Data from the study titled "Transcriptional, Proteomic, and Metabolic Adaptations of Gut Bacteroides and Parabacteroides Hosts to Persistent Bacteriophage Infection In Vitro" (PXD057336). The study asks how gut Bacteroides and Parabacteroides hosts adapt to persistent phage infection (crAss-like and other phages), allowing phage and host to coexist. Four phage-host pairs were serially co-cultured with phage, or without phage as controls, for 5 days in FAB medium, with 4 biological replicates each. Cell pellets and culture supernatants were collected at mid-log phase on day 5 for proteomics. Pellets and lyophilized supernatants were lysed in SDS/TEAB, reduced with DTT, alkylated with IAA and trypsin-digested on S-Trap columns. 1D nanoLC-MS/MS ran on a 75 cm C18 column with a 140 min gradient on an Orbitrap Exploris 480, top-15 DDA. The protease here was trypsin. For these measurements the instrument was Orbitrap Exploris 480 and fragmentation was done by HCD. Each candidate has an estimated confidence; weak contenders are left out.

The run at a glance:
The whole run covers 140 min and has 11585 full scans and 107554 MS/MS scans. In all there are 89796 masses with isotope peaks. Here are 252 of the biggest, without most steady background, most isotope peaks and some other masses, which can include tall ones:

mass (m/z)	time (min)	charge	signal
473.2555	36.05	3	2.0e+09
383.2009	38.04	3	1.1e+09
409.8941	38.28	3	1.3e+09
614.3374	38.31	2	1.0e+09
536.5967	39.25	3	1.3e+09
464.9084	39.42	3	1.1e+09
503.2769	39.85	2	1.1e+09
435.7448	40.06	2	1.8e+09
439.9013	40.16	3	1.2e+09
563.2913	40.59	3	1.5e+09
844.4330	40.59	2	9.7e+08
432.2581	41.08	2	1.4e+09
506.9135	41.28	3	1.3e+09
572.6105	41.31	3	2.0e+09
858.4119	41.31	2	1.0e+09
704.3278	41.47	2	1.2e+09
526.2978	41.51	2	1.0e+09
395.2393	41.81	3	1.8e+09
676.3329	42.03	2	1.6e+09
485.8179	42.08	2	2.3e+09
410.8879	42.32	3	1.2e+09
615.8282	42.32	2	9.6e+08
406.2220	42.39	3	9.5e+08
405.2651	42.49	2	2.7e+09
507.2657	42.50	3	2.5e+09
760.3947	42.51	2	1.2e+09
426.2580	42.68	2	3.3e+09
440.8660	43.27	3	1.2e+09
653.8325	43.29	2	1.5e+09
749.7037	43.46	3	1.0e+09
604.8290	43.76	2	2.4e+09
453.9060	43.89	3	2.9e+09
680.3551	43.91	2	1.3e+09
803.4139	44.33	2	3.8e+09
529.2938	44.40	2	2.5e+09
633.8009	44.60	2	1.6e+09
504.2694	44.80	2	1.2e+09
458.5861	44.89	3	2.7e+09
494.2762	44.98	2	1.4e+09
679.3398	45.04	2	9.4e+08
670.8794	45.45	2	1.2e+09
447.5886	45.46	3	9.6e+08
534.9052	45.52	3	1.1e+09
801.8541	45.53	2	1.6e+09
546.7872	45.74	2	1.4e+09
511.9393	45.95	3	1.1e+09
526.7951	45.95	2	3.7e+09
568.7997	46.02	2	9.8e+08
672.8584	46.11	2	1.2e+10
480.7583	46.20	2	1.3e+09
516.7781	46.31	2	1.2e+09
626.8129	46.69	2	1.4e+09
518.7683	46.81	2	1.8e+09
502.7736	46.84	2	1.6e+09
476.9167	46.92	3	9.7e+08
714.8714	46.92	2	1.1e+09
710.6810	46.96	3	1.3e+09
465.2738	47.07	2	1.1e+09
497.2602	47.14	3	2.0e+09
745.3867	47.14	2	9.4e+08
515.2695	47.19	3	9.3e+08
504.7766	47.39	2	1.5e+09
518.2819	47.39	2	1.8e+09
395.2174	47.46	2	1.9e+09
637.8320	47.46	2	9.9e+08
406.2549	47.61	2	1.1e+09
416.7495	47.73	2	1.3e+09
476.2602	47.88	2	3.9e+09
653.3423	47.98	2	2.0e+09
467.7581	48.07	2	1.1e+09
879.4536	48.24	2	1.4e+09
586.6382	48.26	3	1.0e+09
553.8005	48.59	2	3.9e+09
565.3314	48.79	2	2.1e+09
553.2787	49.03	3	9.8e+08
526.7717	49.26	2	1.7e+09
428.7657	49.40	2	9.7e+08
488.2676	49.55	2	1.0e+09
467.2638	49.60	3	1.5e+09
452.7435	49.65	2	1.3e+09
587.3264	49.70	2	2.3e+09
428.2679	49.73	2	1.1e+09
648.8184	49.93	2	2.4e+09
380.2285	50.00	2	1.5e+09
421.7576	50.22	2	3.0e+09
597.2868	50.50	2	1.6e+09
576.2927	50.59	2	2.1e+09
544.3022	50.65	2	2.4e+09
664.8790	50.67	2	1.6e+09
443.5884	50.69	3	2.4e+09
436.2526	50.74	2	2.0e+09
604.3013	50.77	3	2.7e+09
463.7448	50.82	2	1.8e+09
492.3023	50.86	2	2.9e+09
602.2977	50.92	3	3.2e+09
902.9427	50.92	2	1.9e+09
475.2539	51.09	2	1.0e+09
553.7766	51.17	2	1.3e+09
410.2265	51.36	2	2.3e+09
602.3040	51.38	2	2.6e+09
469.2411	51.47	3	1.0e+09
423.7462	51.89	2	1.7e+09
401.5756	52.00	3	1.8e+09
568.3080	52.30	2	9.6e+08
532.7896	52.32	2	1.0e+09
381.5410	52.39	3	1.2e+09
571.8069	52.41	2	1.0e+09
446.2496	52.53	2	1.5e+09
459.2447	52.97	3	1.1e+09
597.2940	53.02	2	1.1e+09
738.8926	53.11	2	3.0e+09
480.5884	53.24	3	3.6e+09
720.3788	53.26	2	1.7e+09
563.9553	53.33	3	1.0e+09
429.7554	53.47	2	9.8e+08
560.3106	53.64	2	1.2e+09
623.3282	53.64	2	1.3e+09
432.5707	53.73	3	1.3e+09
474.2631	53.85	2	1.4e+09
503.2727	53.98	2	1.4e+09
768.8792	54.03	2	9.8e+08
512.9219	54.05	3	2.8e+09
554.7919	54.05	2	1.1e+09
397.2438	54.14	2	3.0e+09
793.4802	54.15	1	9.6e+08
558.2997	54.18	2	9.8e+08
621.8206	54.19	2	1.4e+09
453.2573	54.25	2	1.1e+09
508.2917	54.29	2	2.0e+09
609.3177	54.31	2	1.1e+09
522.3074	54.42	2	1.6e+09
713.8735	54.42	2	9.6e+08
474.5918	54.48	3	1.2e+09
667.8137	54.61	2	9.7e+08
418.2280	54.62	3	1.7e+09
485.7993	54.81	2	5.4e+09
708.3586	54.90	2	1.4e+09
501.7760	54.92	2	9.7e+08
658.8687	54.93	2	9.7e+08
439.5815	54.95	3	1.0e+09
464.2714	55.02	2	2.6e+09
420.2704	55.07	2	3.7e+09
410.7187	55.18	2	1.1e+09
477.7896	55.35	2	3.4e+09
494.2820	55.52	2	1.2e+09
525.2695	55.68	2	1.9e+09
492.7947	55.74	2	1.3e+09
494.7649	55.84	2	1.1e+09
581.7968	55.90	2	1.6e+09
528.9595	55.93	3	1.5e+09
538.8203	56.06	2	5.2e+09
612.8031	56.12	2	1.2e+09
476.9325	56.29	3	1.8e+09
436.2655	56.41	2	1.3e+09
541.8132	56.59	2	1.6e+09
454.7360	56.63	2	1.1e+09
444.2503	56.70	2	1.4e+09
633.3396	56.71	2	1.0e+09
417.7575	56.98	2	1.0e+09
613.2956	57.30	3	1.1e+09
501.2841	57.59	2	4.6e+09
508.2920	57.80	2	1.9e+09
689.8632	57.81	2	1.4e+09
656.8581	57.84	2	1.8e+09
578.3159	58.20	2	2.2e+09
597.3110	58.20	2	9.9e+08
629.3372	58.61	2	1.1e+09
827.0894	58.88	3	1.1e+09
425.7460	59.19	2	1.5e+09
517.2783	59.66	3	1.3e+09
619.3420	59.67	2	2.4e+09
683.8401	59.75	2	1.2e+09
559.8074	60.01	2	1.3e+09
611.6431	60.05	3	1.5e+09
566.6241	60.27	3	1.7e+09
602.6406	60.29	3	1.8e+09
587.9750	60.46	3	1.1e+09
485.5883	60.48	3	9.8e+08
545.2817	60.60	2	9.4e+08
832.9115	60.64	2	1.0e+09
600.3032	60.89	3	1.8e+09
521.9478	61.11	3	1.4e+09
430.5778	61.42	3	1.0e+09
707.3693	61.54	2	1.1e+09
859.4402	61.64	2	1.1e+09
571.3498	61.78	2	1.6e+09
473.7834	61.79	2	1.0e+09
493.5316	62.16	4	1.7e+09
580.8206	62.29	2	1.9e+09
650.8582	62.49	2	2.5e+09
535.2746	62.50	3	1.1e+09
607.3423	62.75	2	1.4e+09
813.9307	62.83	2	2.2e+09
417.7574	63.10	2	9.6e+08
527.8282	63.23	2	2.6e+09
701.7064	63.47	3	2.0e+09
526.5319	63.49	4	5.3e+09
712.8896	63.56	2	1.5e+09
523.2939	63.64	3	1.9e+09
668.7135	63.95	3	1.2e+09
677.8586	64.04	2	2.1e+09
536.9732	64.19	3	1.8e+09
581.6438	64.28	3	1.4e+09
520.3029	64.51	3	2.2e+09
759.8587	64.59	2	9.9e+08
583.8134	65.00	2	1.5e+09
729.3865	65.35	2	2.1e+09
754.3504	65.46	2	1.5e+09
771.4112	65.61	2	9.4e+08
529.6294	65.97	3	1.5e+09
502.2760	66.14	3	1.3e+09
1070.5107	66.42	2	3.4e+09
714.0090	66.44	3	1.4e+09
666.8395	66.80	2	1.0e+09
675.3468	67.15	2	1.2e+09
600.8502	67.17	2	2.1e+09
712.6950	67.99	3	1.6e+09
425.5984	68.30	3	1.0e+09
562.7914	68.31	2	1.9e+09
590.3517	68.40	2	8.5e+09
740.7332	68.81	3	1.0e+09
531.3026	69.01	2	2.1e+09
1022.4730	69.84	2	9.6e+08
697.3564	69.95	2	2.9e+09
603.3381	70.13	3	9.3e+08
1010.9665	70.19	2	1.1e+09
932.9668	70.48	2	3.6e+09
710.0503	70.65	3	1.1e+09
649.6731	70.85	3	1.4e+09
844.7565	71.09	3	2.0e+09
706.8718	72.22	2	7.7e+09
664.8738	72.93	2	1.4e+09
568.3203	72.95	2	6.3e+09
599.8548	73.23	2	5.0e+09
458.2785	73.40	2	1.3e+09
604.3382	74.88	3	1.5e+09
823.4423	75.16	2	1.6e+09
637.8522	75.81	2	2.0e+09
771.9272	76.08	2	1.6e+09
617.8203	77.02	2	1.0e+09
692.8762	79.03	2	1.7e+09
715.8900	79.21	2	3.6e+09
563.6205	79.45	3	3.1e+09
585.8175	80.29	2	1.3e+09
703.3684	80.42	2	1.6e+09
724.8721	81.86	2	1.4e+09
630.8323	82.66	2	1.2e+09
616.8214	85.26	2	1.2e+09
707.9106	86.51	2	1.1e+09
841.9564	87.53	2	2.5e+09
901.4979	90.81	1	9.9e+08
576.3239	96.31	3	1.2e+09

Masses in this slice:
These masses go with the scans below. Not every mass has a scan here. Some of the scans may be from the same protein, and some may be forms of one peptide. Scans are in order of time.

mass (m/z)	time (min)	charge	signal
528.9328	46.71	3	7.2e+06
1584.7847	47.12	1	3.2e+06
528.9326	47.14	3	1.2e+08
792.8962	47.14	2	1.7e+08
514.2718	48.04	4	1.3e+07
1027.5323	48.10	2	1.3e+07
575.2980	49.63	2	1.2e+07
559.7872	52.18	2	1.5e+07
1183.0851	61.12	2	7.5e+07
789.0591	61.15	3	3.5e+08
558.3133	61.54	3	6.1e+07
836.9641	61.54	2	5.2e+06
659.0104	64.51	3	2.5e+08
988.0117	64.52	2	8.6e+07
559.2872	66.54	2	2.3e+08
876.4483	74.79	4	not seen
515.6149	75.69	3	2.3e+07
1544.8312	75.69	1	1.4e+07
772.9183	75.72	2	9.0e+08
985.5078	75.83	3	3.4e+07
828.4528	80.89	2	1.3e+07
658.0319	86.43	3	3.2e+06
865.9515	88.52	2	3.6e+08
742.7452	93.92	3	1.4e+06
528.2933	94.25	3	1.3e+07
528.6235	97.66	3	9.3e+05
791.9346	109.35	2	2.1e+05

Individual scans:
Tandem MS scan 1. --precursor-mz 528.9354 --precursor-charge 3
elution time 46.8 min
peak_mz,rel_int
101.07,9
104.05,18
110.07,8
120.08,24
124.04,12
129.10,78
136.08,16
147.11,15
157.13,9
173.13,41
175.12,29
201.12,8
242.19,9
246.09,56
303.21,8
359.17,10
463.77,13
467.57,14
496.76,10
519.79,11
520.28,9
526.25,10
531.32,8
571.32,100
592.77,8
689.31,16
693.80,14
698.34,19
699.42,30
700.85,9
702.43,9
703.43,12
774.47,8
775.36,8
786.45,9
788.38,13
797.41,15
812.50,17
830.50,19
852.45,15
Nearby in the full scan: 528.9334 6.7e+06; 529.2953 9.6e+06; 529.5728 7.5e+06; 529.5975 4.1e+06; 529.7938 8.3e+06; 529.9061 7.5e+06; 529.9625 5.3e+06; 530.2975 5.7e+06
Potential peptides:
#1 KPTDGAAGVVYYTDK, highly likely
Assigned peaks: y(1)-18 at 129.10 | imm(Y) at 136.08 | y(1) at 147.11 | y(4) at 526.25 | b(8) at 698.34 | y(6) at 788.38 | b(9) at 797.41

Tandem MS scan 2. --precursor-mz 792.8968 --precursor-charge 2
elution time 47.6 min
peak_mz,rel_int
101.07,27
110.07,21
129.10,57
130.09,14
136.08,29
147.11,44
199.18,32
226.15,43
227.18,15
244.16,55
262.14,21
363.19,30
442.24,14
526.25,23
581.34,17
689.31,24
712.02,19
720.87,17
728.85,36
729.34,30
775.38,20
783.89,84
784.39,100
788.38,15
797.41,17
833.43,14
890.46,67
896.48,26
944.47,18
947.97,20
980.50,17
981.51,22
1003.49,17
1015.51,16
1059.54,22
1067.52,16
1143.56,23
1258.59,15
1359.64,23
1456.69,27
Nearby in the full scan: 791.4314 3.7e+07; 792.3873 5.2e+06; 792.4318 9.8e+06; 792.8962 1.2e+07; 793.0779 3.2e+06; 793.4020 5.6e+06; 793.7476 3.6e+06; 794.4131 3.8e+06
The same neutral mass as scan 1, in a different charge state. Shared peaks include scan 1's b(9), y(1), y(4) and y(6).
Potential peptides:
#1 KPTDGAAGVVYYTDK, almost certain
Assigned peaks: y(1)-18 at 129.10 | y(1)-17 at 130.09 | imm(Y) at 136.08 | y(1) at 147.11 | b(2) at 226.15 | y(2) at 262.14 | y(3) at 363.19 | y(4) at 526.25 | y(5) at 689.31 | y(14)^2 at 728.85 | precursor-18^2 at 783.89 | precursor-17^2 at 784.39 | y(6) at 788.38 | b(9) at 797.41 | b(10) at 896.48 | y(8) at 944.47 | y(9) at 1015.51 | b(11) at 1059.54 | y(11) at 1143.56 | y(12) at 1258.59 | y(13) at 1359.64 | y(14) at 1456.69

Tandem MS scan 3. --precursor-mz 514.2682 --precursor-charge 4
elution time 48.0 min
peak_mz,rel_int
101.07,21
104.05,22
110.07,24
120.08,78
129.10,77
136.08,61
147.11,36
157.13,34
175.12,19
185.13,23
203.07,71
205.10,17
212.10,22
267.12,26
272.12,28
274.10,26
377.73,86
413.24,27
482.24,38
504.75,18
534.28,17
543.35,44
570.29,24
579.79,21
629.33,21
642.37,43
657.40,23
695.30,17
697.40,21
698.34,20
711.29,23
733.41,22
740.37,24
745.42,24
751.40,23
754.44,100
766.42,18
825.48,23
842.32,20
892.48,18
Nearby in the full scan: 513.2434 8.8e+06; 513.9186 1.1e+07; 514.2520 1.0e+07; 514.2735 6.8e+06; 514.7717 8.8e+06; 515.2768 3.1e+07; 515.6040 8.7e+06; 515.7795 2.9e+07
Potential peptides:
#1 KPTDGAAGVVYYTDKNVAGK, highly likely
Assigned peaks: y(1)-18 at 129.10 | imm(Y) at 136.08 | y(1) at 147.11 | b(6) at 570.29 | y(10)^2 at 579.79 | y(11)^2 at 629.33 | b(8) at 698.34

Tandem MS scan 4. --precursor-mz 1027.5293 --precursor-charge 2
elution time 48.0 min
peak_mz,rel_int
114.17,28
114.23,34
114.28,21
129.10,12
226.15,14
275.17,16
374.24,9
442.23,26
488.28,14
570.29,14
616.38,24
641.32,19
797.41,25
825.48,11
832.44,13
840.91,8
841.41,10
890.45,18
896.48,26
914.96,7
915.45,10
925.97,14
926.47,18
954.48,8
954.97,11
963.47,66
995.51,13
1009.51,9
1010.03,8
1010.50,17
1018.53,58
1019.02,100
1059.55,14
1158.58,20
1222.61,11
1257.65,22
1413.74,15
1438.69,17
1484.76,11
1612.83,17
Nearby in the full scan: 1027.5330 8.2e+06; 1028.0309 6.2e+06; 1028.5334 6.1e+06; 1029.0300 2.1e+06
Against scan 1, the neutral mass is about 469.26 Da heavier. The peaks in common include scan 1's b(9). Shifted by that mass: that scan's y(1) to 616.38 (y(6) here), y(4) to 995.51 (y(9) here), y(6) to 1257.65 (y(11) here).
Potential peptides:
#1 KPTDGAAGVVYYTDKNVAGK, almost certain
Assigned peaks: y(1)-18 at 129.10 | b(2) at 226.15 | y(3) at 275.17 | y(4) at 374.24 | b(4) at 442.23 | y(5) at 488.28 | b(6) at 570.29 | y(6) at 616.38 | b(7) at 641.32 | b(9) at 797.41 | b(16)^2 at 840.91 | b(16)^2 M+1 at 841.41 | b(17)^2 at 890.45 | b(10) at 896.48 | y(18)^2 at 914.96 | b(18)^2 at 925.97 | b(18)^2 M+1 at 926.47 | b(19)^2 at 954.48 | y(19)-17^2 at 954.97 | y(19)^2 at 963.47 | y(9) at 995.51 | precursor-18^2 at 1018.53 | precursor-17^2 at 1019.02 | b(11) at 1059.55 | y(10) at 1158.58 | b(12) at 1222.61 | y(11) at 1257.65 | y(13) at 1413.74 | b(14) at 1438.69 | y(14) at 1484.76 | y(16) at 1612.83

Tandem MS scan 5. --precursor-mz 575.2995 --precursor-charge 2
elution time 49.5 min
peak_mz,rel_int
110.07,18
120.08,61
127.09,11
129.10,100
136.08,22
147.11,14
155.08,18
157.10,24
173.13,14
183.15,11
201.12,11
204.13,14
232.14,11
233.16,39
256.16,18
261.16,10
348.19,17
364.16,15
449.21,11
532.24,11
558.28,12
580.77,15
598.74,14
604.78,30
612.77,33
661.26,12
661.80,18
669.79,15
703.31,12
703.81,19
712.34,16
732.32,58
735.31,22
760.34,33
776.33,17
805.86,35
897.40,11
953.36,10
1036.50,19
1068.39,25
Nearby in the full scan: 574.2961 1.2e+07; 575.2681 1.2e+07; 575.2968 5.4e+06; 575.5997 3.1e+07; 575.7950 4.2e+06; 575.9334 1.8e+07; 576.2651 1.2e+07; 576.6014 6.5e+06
Potential peptides:
#1 ISENNFIQGK, highly likely
Assigned peaks: imm(F) at 120.08 | y(1)-18 at 129.10 | y(1) at 147.11 | a(2) at 173.13 | b(2) at 201.12 | y(2) at 204.13 | y(9) at 1036.50
Another precursor seems to contribute: GVVM(+15.99)NPVDHPMGGGEGR [z=3] - b(2) at 157.10 | y(2) at 232.14 | b(3) at 256.16 | y(6) at 532.24 | y(8) at 760.34 | y(9) at 897.40

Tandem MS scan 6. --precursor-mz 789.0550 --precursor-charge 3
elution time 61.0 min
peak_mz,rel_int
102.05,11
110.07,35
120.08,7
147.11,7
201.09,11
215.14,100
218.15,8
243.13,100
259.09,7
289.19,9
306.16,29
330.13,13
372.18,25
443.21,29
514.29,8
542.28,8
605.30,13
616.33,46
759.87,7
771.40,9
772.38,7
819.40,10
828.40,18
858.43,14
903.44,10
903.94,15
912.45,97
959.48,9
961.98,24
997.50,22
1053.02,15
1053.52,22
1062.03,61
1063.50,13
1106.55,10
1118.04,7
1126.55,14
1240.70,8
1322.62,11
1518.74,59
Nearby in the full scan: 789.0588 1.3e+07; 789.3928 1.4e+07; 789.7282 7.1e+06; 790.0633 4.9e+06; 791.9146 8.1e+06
Potential peptides:
#1 LEEAVPAHPVTDFTNQPTEAAK, highly likely
Assigned peaks: imm(E) at 102.05 | imm(H) at 110.07 | imm(F) at 120.08 | y(1) at 147.11 | int EA at 201.09 | a(2) at 215.14 | y(2) at 218.15 | b(2) at 243.13 | int EE at 259.09 | y(3) at 289.19 | int PAH at 306.16 | int EEA at 330.13 | b(3) at 372.18 | b(4) at 443.21 | a(5) at 514.29 | b(5) at 542.28 | y(6) at 616.33 | y(14)^2 at 759.87 | y(15)-18^2 at 819.40 | y(15)^2 at 828.40 | y(8) at 858.43 | y(17)-18^2 at 903.44 | y(17)-17^2 at 903.94 | y(17)^2 at 912.45 | y(9) at 959.48 | y(18)^2 at 961.98 | y(19)^2 at 997.50 | y(20)-18^2 at 1053.02 | y(20)-17^2 at 1053.52 | y(20)^2 at 1062.03 | y(10) at 1106.55 | y(21)-17^2 at 1118.04 | y(21)^2 at 1126.55 | y(12) at 1322.62 | y(14) at 1518.74

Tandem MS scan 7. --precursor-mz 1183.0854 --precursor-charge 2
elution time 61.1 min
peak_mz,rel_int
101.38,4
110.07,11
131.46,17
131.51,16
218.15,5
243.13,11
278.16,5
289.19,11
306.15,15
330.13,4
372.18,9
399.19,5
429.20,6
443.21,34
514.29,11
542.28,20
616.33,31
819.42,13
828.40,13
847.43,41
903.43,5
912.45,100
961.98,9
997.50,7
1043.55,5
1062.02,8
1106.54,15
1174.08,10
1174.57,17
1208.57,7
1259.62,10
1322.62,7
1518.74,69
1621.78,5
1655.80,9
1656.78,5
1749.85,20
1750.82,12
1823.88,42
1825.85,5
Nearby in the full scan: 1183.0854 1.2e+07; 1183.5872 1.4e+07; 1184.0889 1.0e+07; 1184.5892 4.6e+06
The same neutral mass as scan 6, in a different charge state and at about the same time. Recurring here: scan 6's y(10), y(12), y(14), y(15)^2, y(17)^2, y(18)^2, y(19)^2 and y(20)^2.
Potential peptides:
#1 LEEAVPAHPVTDFTNQPTEAAK, almost certain
Assigned peaks: imm(H) at 110.07 | y(2) at 218.15 | b(2) at 243.13 | y(3) at 289.19 | int PAH at 306.15 | int EEA at 330.13 | b(3) at 372.18 | int PTEA at 399.19 | int EEAV at 429.20 | b(4) at 443.21 | a(5) at 514.29 | b(5) at 542.28 | y(6) at 616.33 | y(15)^2 at 828.40 | b(8) at 847.43 | y(17)-18^2 at 903.43 | y(17)^2 at 912.45 | y(18)^2 at 961.98 | y(19)^2 at 997.50 | b(10) at 1043.55 | y(20)^2 at 1062.02 | y(10) at 1106.54 | precursor-18^2 at 1174.08 | precursor-17^2 at 1174.57 | b(12) at 1259.62 | y(12) at 1322.62 | y(14) at 1518.74 | b(15) at 1621.78 | y(15) at 1655.80 | b(16) at 1749.85 | y(17) at 1823.88

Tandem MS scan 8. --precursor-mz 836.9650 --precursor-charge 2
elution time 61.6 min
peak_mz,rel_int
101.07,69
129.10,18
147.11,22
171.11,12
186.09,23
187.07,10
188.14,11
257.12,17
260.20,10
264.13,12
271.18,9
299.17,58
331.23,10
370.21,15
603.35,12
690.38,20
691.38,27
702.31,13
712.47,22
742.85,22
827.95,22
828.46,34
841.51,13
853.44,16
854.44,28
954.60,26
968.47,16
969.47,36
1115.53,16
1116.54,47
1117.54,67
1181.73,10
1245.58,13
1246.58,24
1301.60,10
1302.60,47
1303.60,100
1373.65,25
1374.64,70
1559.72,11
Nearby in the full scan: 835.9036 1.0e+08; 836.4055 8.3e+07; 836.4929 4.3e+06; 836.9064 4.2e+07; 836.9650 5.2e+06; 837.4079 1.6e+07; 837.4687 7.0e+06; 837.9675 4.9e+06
Potential peptides:
#1 QYEANIIEPLQVKK, highly likely
Assigned peaks: a(1) at 101.07 | y(1)-18 at 129.10 | y(1) at 147.11 | a(2) at 264.13 | b(6)-17 at 702.31 | y(6) at 712.47 | precursor-17^2 at 828.46 | y(7) at 841.51 | y(8) at 954.60 | y(10) at 1181.73
Another precursor seems to contribute: IGQAGEFDYSGSQALK [z=2] - b(2) at 171.11 | y(2) at 260.20 | b(3) at 299.17 | y(3) at 331.23 | b(4) at 370.21 | y(6) at 603.35 | y(7) at 690.38 | y(8) at 853.44 | y(9) at 968.47 | y(10) at 1115.53 | y(12) at 1301.60

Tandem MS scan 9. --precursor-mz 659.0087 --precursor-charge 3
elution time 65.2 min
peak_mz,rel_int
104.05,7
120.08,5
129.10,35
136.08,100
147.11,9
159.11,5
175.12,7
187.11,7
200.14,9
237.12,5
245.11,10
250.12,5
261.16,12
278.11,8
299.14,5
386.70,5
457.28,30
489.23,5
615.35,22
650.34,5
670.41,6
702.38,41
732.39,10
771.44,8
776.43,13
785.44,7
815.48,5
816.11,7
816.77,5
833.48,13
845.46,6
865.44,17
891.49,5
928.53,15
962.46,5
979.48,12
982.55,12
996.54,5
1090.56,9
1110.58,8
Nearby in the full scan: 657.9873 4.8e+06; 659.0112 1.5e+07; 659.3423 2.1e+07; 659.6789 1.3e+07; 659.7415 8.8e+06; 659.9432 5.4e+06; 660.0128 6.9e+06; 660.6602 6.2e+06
Potential peptides:
#1 LKDVLTYYNYSGTPVNK, almost certain
Assigned peaks: y(1)-18 at 129.10 | imm(Y) at 136.08 | y(1) at 147.11 | int YN-28 at 250.12 | y(2) at 261.16 | int YN at 278.11 | y(4) at 457.28 | y(6) at 615.35 | b(6) at 670.41 | y(7) at 702.38 | b(7) at 833.48 | y(8) at 865.44 | y(9)-17 at 962.46 | y(9) at 979.48 | b(8) at 996.54 | b(9) at 1110.58

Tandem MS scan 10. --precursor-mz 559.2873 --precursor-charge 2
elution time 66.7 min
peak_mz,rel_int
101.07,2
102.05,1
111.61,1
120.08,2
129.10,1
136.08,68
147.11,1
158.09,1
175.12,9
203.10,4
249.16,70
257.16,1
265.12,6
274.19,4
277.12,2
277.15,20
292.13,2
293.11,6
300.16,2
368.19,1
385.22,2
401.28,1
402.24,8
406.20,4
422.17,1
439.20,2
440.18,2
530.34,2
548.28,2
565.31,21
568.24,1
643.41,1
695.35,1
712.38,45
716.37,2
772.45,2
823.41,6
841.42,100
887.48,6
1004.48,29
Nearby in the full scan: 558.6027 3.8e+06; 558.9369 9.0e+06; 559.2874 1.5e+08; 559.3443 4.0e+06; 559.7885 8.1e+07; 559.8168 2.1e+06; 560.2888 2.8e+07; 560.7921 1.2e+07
Potential peptides:
#1 LYEFYQVR, almost certain
Assigned peaks: imm(Q) at 101.07 | imm(E) at 102.05 | imm(F) at 120.08 | imm(Y) at 136.08 | y(1)-17 at 158.09 | y(1) at 175.12 | a(2) at 249.16 | y(2)-17 at 257.16 | int YE-28 at 265.12 | y(2) at 274.19 | int EF at 277.12 | b(2) at 277.15 | int YQ at 292.13 | int YE at 293.11 | y(3)-17 at 385.22 | y(3) at 402.24 | b(3) at 406.20 | int YEF-18 at 422.17 | int FYQ at 439.20 | int YEF at 440.18 | y(4)-17 at 548.28 | y(4) at 565.31 | int EFYQ at 568.24 | y(5)-17 at 695.35 | y(5) at 712.38 | y(6)-18 at 823.41 | y(6) at 841.42 | y(7) at 1004.48

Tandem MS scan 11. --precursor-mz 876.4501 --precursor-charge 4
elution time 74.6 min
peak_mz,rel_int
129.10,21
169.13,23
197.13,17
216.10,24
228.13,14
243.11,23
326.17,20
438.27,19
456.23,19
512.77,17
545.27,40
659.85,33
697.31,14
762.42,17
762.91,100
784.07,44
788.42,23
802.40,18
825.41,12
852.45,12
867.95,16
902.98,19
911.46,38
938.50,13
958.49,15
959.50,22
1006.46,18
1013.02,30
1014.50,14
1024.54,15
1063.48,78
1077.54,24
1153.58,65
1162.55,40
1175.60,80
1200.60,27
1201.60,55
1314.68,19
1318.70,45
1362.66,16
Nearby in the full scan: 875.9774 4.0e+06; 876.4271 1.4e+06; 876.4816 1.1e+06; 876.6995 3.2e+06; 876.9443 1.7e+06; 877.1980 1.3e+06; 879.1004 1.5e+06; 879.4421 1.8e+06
Potential peptides:
#1 TNLKPEGGNLEPVEGYTQGSLPANVEIKYEQK, highly likely
Assigned peaks: y(1)-18 at 129.10 | int PV-28 at 169.13 | int PV at 197.13 | b(2) at 216.10 | int EPV at 326.17 | b(9)^2 at 456.23 | b(10)^2 at 512.77 | y(11)^2 at 659.85 | y(21)^3 at 784.07 | y(14)^2 at 788.42 | y(15)^2 at 852.45 | y(16)^2 at 902.98 | b(9) at 911.46 | y(18)^2 at 1013.02 | b(10) at 1024.54 | y(19)^2 at 1077.54 | b(11) at 1153.58 | y(21)^2 at 1175.60 | y(11) at 1318.70
Another precursor seems to contribute: INPLIGNAGVSAVPDSAR [z=2] - b(2) at 228.13 | b(4) at 438.27 | y(5) at 545.27 | y(8) at 802.40 | y(10) at 958.49 | y(13) at 1200.60

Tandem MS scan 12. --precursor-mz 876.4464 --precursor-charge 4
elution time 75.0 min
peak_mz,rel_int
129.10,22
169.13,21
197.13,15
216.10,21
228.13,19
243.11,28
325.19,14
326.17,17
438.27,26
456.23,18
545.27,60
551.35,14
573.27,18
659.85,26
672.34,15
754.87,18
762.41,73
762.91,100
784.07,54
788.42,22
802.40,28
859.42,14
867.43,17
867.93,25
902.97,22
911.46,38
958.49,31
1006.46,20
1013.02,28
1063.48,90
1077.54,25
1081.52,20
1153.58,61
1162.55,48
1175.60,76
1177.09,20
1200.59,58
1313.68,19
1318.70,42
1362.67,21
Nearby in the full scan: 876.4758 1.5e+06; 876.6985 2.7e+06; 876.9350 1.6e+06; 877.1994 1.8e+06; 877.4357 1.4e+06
Same precursor as scan 11 and at about the same time. Recurring here: scan 11's y(11), y(11)^2, y(14)^2, y(16)^2, y(18)^2, y(19)^2, y(21)^2 and y(21)^3.
Potential peptides:
#1 TNLKPEGGNLEPVEGYTQGSLPANVEIKYEQK, highly likely
Assigned peaks: y(1)-18 at 129.10 | b(2) at 216.10 | int EPV at 326.17 | b(9)^2 at 456.23 | y(11)^2 at 659.85 | y(21)^3 at 784.07 | y(14)^2 at 788.42 | y(16)^2 at 902.97 | b(9) at 911.46 | y(18)^2 at 1013.02 | y(19)^2 at 1077.54 | b(11) at 1153.58 | y(21)^2 at 1175.60 | b(23)^2 at 1177.09 | y(11) at 1318.70
Another precursor seems to contribute: INPLIGNAGVSAVPDSAR [z=2] - b(2) at 228.13 | b(3) at 325.19 | b(4) at 438.27 | y(5) at 545.27 | b(5) at 551.35 | y(8) at 802.40 | y(10) at 958.49 | y(13) at 1200.59 | y(14) at 1313.68

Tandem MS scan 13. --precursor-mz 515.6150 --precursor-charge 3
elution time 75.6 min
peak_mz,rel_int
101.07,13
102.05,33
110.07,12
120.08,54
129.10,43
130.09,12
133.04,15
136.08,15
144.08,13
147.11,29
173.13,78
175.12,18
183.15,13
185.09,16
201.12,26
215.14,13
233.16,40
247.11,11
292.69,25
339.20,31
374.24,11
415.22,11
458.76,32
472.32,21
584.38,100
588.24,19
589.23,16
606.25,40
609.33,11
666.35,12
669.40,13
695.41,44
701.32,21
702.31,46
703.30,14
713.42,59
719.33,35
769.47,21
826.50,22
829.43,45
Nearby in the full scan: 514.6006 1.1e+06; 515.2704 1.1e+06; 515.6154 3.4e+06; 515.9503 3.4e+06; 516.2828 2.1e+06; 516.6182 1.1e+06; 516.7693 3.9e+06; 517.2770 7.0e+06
Compared with scan 8, the neutral mass is about 128.09 Da lighter. Shared peaks include scan 8's y(1). Moved by the same mass: scan 8's y(6) to 584.38 (y(5) here), y(7) to 713.42 (y(6) here), y(8) to 826.50 (y(7) here).
Potential peptides:
#1 QYEANIIEPLQVK, almost certain
Assigned peaks: a(1) at 101.07 | imm(E) at 102.05 | y(1)-18 at 129.10 | y(1)-17 at 130.09 | imm(Y) at 136.08 | y(1) at 147.11 | y(5)^2 at 292.69 | int PLQ at 339.20 | y(3) at 374.24 | y(5) at 584.38 | b(5)-18 at 588.24 | b(5)-17 at 589.23 | b(5) at 606.25 | y(6)-18 at 695.41 | b(6)-18 at 701.32 | b(6)-17 at 702.31 | y(6) at 713.42 | b(6) at 719.33 | y(7) at 826.50

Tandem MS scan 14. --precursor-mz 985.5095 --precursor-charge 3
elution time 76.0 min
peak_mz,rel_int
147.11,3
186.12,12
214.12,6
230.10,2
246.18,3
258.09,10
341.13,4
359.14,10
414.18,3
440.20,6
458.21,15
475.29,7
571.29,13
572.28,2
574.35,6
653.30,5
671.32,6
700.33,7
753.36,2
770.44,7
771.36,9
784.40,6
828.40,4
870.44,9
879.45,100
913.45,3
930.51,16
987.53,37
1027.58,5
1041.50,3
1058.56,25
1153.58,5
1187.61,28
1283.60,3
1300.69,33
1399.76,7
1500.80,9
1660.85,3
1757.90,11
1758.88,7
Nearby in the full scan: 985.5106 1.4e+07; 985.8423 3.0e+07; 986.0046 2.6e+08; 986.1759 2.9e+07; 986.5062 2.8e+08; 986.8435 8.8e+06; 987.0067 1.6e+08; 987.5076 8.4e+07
Potential peptides:
#1 TNLKPEGGNLEPVEGYTQGSLPANVEIK, about even
Assigned peaks: y(1) at 147.11 | y(7) at 770.44 | y(10) at 1027.58 | b(11) at 1153.58
Another precursor seems to contribute: NVPC(+57.02)TVIEAGPC(+57.02)VVTQVK [z=2] - b(2) at 214.12 | y(2) at 246.18 | y(4) at 475.29 | y(5) at 574.35 | b(6) at 671.32 | b(7) at 784.40 | b(8) at 913.45 | y(8) at 930.51 | y(9) at 987.53 | b(10) at 1041.50 | y(10) at 1058.56 | y(11) at 1187.61 | y(12) at 1300.69 | y(13) at 1399.76 | y(14) at 1500.80 | y(15) at 1660.85 | y(16) at 1757.90

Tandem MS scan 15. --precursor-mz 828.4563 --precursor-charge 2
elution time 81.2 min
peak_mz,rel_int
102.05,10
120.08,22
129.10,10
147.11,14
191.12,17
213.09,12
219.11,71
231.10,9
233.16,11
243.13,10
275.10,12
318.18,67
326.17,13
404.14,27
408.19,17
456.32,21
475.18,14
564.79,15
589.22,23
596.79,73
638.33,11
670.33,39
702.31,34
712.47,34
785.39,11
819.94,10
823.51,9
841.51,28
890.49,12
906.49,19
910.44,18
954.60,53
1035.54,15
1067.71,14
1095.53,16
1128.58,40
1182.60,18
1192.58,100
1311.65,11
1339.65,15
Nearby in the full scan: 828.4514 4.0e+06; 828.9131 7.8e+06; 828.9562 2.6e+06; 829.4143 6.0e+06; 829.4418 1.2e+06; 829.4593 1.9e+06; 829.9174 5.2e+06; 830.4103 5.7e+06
Against scan 8, the neutral mass is about 17.02 Da lighter. Recurring here: scan 8's y(1), y(6), y(7) and y(8).
Potential peptides:
#1 (-17.03)-QYEANIIEPLQVKK, almost certain
Assigned peaks: imm(E) at 102.05 | y(1)-18 at 129.10 | y(1) at 147.11 | b(2) at 275.10 | b(3) at 404.14 | b(4) at 475.18 | b(5) at 589.22 | b(6) at 702.31 | y(6) at 712.47 | precursor-17^2 at 819.94 | y(7)-18 at 823.51 | y(7) at 841.51 | y(8) at 954.60
Another precursor seems to contribute: AFVFPGQGAQFVGM(+15.99)GK [z=2] - b(2) at 219.11 | b(3) at 318.18 | y(4) at 408.19 | y(9) at 910.44 | y(11) at 1095.53 | y(12) at 1192.58 | y(13) at 1339.65

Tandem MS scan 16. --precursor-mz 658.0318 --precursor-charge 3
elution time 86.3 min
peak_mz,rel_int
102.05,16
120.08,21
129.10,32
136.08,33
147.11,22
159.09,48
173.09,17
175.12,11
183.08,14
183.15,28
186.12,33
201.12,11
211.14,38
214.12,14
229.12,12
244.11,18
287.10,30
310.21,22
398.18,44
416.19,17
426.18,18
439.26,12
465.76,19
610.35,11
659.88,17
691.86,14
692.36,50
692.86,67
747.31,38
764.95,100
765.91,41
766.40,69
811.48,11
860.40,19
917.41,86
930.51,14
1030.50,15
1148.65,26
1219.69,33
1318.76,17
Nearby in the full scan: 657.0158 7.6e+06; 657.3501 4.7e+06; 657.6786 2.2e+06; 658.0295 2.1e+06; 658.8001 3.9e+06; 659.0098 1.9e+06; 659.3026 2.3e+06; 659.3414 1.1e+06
Potential peptides:
#1 EAGWPLVAGSSTLDVTKIK, highly likely
Assigned peaks: a(1) at 102.05 | y(1)-18 at 129.10 | y(1) at 147.11 | imm(W) at 159.09 | a(2) at 173.09 | b(2)-18 at 183.08 | int PLV at 310.21 | b(4)-18 at 426.18 | y(12)^2 at 610.35 | y(13)^2 at 659.88 | y(15)^2 at 764.95 | y(11) at 1148.65 | y(12) at 1219.69 | y(13) at 1318.76

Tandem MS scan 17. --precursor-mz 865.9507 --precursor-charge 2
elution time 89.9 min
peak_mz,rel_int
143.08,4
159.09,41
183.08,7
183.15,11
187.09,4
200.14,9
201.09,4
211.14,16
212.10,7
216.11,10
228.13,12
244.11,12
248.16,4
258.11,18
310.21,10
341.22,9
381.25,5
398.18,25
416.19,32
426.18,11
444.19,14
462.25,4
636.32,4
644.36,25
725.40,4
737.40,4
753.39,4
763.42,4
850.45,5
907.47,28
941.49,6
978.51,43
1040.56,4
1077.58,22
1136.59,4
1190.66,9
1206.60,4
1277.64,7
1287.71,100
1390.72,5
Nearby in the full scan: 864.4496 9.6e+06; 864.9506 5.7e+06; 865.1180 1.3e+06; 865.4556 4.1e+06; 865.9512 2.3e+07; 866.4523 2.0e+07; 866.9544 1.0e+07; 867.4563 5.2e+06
Compared with scan 16, this peptide measures about 241.19 Da lighter. Shifted by that mass, divided by the ion's charge: that scan's y(11) to 907.47 (y(9) here), y(12) to 978.51 (y(10) here), y(13) to 1077.58 (y(11) here), y(15)^2 to 644.36 (y(13)^2 here).
Potential peptides:
#1 EAGWPLVAGSSTLDVTK, almost certain
Assigned peaks: imm(W) at 159.09 | b(2)-18 at 183.08 | int PL-28 at 183.15 | b(2) at 201.09 | int PL at 211.14 | int GW-28 at 216.11 | int VAG at 228.13 | int GW at 244.11 | y(2) at 248.16 | b(3) at 258.11 | int PLV at 310.21 | int LVAG at 341.22 | int PLVA at 381.25 | a(4) at 416.19 | b(4)-18 at 426.18 | b(4) at 444.19 | y(4) at 462.25 | y(13)^2 at 644.36 | a(7) at 725.40 | y(14)^2 at 737.40 | b(7) at 753.39 | y(7) at 763.42 | y(8) at 850.45 | y(9) at 907.47 | y(10) at 978.51 | y(11) at 1077.58 | y(12) at 1190.66 | y(13) at 1287.71

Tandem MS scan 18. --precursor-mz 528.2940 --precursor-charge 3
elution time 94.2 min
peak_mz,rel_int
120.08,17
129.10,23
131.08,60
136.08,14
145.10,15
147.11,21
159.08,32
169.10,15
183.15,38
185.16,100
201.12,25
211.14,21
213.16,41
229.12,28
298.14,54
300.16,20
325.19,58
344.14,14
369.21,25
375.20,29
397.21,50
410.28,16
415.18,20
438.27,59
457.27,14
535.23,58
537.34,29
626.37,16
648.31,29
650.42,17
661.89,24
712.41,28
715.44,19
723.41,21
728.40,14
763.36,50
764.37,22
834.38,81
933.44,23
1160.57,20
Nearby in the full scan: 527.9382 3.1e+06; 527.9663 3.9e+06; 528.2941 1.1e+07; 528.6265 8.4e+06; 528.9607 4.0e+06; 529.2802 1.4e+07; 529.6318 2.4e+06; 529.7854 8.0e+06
Potential peptides:
#1 LVPINLVADIC(+57.02)GNGK, almost certain
Assigned peaks: y(1)-18 at 129.10 | y(1) at 147.11 | a(2) at 185.16 | b(2) at 213.16 | int ADI at 300.16 | int PIN at 325.19 | y(4) at 375.20 | int PINL at 438.27 | y(5) at 535.23 | b(5) at 537.34 | y(6) at 648.31 | b(6) at 650.42 | y(8) at 834.38 | y(9) at 933.44 | y(11) at 1160.57

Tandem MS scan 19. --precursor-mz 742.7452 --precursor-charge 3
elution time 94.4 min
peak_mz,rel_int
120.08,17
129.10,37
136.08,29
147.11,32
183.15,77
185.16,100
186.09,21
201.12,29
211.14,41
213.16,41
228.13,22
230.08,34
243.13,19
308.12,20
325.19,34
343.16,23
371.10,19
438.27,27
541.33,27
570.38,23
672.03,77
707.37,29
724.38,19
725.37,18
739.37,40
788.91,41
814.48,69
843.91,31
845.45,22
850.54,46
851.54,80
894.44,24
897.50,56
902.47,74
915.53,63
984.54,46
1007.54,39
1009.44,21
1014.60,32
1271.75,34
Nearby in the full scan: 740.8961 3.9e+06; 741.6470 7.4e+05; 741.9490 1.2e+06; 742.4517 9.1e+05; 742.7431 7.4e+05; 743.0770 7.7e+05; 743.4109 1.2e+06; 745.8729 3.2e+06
Potential peptides:
#1 LVPINLVADIC(+57.02)GN(+0.98)GKNVTTVK, about even
#2 LVPINLVADIC(+57.02)GNGKN(+0.98)VTTVK, less likely
The doubt is over which residue is modified.
Assigned peaks (first sequence): y(1)-18 at 129.10 | y(1) at 147.11 | a(2) at 185.16 | b(2) at 213.16 | int GN(+0.98)G at 230.08 | int PIN at 325.19 | int PINL at 438.27 | y(19)^3 at 672.03 | y(14)^2 at 739.37 | y(15)^2 at 788.91 | y(16)^2 at 845.45 | y(17)^2 at 902.47 | y(19)^2 at 1007.54

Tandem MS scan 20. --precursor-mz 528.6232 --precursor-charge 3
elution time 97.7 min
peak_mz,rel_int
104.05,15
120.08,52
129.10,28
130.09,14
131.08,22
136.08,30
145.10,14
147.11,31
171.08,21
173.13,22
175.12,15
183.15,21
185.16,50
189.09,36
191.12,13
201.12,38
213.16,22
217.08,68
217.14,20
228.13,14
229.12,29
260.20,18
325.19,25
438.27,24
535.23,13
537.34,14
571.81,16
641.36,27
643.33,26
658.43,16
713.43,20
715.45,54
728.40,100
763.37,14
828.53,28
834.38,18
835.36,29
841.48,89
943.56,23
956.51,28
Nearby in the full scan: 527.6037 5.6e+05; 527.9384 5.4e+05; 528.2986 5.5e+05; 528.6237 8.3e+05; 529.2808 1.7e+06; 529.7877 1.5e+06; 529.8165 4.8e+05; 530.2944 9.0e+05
Potential peptides:
#1 LVPINLVADIC(+57.02)GNGK with an M+1 precursor, about even
Assigned peaks: y(1)-18 at 129.10 | y(1)-17 at 130.09 | y(1) at 147.11 | a(2) at 185.16 | b(2) at 213.16 | y(5) at 535.23 | b(5) at 537.34 | y(8) at 834.38

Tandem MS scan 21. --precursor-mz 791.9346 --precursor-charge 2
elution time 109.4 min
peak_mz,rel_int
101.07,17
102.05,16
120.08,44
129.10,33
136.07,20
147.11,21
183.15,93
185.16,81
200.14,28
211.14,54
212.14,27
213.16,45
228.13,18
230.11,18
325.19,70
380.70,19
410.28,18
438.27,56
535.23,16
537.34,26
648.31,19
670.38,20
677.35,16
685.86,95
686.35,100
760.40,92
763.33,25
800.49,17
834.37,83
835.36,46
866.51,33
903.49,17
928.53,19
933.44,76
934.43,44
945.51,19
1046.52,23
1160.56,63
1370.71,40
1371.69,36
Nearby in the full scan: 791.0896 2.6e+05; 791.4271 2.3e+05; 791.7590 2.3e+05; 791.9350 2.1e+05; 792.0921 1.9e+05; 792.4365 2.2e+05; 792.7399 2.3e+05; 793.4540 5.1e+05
Same neutral mass as scan 18, in a different charge state, but 15 min later. The peaks in common include that scan's b(2), b(5), y(1), y(5), y(6), y(8), y(9) and y(11).
Potential peptides:
#1 LVPINLVADIC(+57.02)GNGK, almost certain
Assigned peaks: y(1)-18 at 129.10 | y(1) at 147.11 | a(2) at 185.16 | b(2) at 213.16 | int PIN at 325.19 | int PINL at 438.27 | y(5) at 535.23 | b(5) at 537.34 | y(6) at 648.31 | y(13)-17^2 at 677.35 | y(13)^2 at 685.86 | y(13)^2 M+1 at 686.35 | y(7) at 763.33 | y(8) at 834.37 | y(9) at 933.44 | y(10) at 1046.52 | y(11) at 1160.56 | y(13) at 1370.71

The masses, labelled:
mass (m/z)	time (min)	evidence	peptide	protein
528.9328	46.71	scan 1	KPTDGAAGVVYYTDK	Cell surface protein (A0AAQ0LIL2)
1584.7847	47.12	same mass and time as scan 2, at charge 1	KPTDGAAGVVYYTDK	Cell surface protein (A0AAQ0LIL2)
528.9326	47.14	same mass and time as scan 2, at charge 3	KPTDGAAGVVYYTDK	Cell surface protein (A0AAQ0LIL2)
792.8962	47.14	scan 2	KPTDGAAGVVYYTDK	Cell surface protein (A0AAQ0LIL2)
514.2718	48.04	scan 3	KPTDGAAGVVYYTDKNVAGK	Cell surface protein (A0AAQ0LIL2)
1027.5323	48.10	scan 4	KPTDGAAGVVYYTDKNVAGK	Cell surface protein (A0AAQ0LIL2)
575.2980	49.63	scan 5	ISENNFIQGK	Transporter (A0A3E4L0Y0)
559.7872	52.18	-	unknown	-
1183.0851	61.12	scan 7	LEEAVPAHPVTDFTNQPTEAAK	Cell surface protein (A0AAQ0LIL2)
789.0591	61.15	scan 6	LEEAVPAHPVTDFTNQPTEAAK	Cell surface protein (A0AAQ0LIL2)
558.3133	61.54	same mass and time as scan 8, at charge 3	QYEANIIEPLQVKK	Cell surface protein (A0AAQ0LIL2)
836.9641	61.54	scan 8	QYEANIIEPLQVKK	Cell surface protein (A0AAQ0LIL2)
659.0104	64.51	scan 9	LKDVLTYYNYSGTPVNK	Cell surface protein (A0AAQ0LIL2)
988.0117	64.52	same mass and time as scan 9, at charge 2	LKDVLTYYNYSGTPVNK	Cell surface protein (A0AAQ0LIL2)
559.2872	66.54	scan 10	LYEFYQVR	Cell surface protein (A0AAQ0LIL2)
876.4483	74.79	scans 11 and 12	TNLKPEGGNLEPVEGYTQGSLPANVEIKYEQK	Cell surface protein (A0AAQ0LIL2)
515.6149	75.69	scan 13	QYEANIIEPLQVK	Cell surface protein (A0AAQ0LIL2)
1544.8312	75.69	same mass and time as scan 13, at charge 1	QYEANIIEPLQVK	Cell surface protein (A0AAQ0LIL2)
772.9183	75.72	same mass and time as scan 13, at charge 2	QYEANIIEPLQVK	Cell surface protein (A0AAQ0LIL2)
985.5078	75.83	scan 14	TNLKPEGGNLEPVEGYTQGSLPANVEIK (uncertain)	Cell surface protein (A0AAQ0LIL2), if the peptide is right
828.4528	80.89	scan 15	(-17.03)-QYEANIIEPLQVKK	Cell surface protein (A0AAQ0LIL2)
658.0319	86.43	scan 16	EAGWPLVAGSSTLDVTKIK	Cell surface protein (A0AAQ0LIL2)
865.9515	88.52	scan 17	EAGWPLVAGSSTLDVTK	Cell surface protein (A0AAQ0LIL2)
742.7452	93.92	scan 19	LVPINLVADIC(+57.02)GN(+0.98)GKNVTTVK (uncertain)	Cell surface protein (A0AAQ0LIL2), if the peptide is right
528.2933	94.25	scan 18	LVPINLVADIC(+57.02)GNGK	Cell surface protein (A0AAQ0LIL2)
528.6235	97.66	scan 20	LVPINLVADIC(+57.02)GNGK with an M+1 precursor (only a guess)	Cell surface protein (A0AAQ0LIL2), if the peptide is right
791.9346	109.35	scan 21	LVPINLVADIC(+57.02)GNGK	Cell surface protein (A0AAQ0LIL2)

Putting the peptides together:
- Scans 1, 2, 3, 4, 6, 7, 8, 9, 10, 11, 12, 13, 15, 16, 17, 18 and 21: 11 peptides of Cell surface protein (DWX27_23740, A0AAQ0LIL2, Bacteroides intestinalis). These scans cover residues 718-737, 829-850, 856-870, 877-890, 936-994 and 1000-1016 of its 1050 residues. Scans 14, 19 and 20 may belong here too.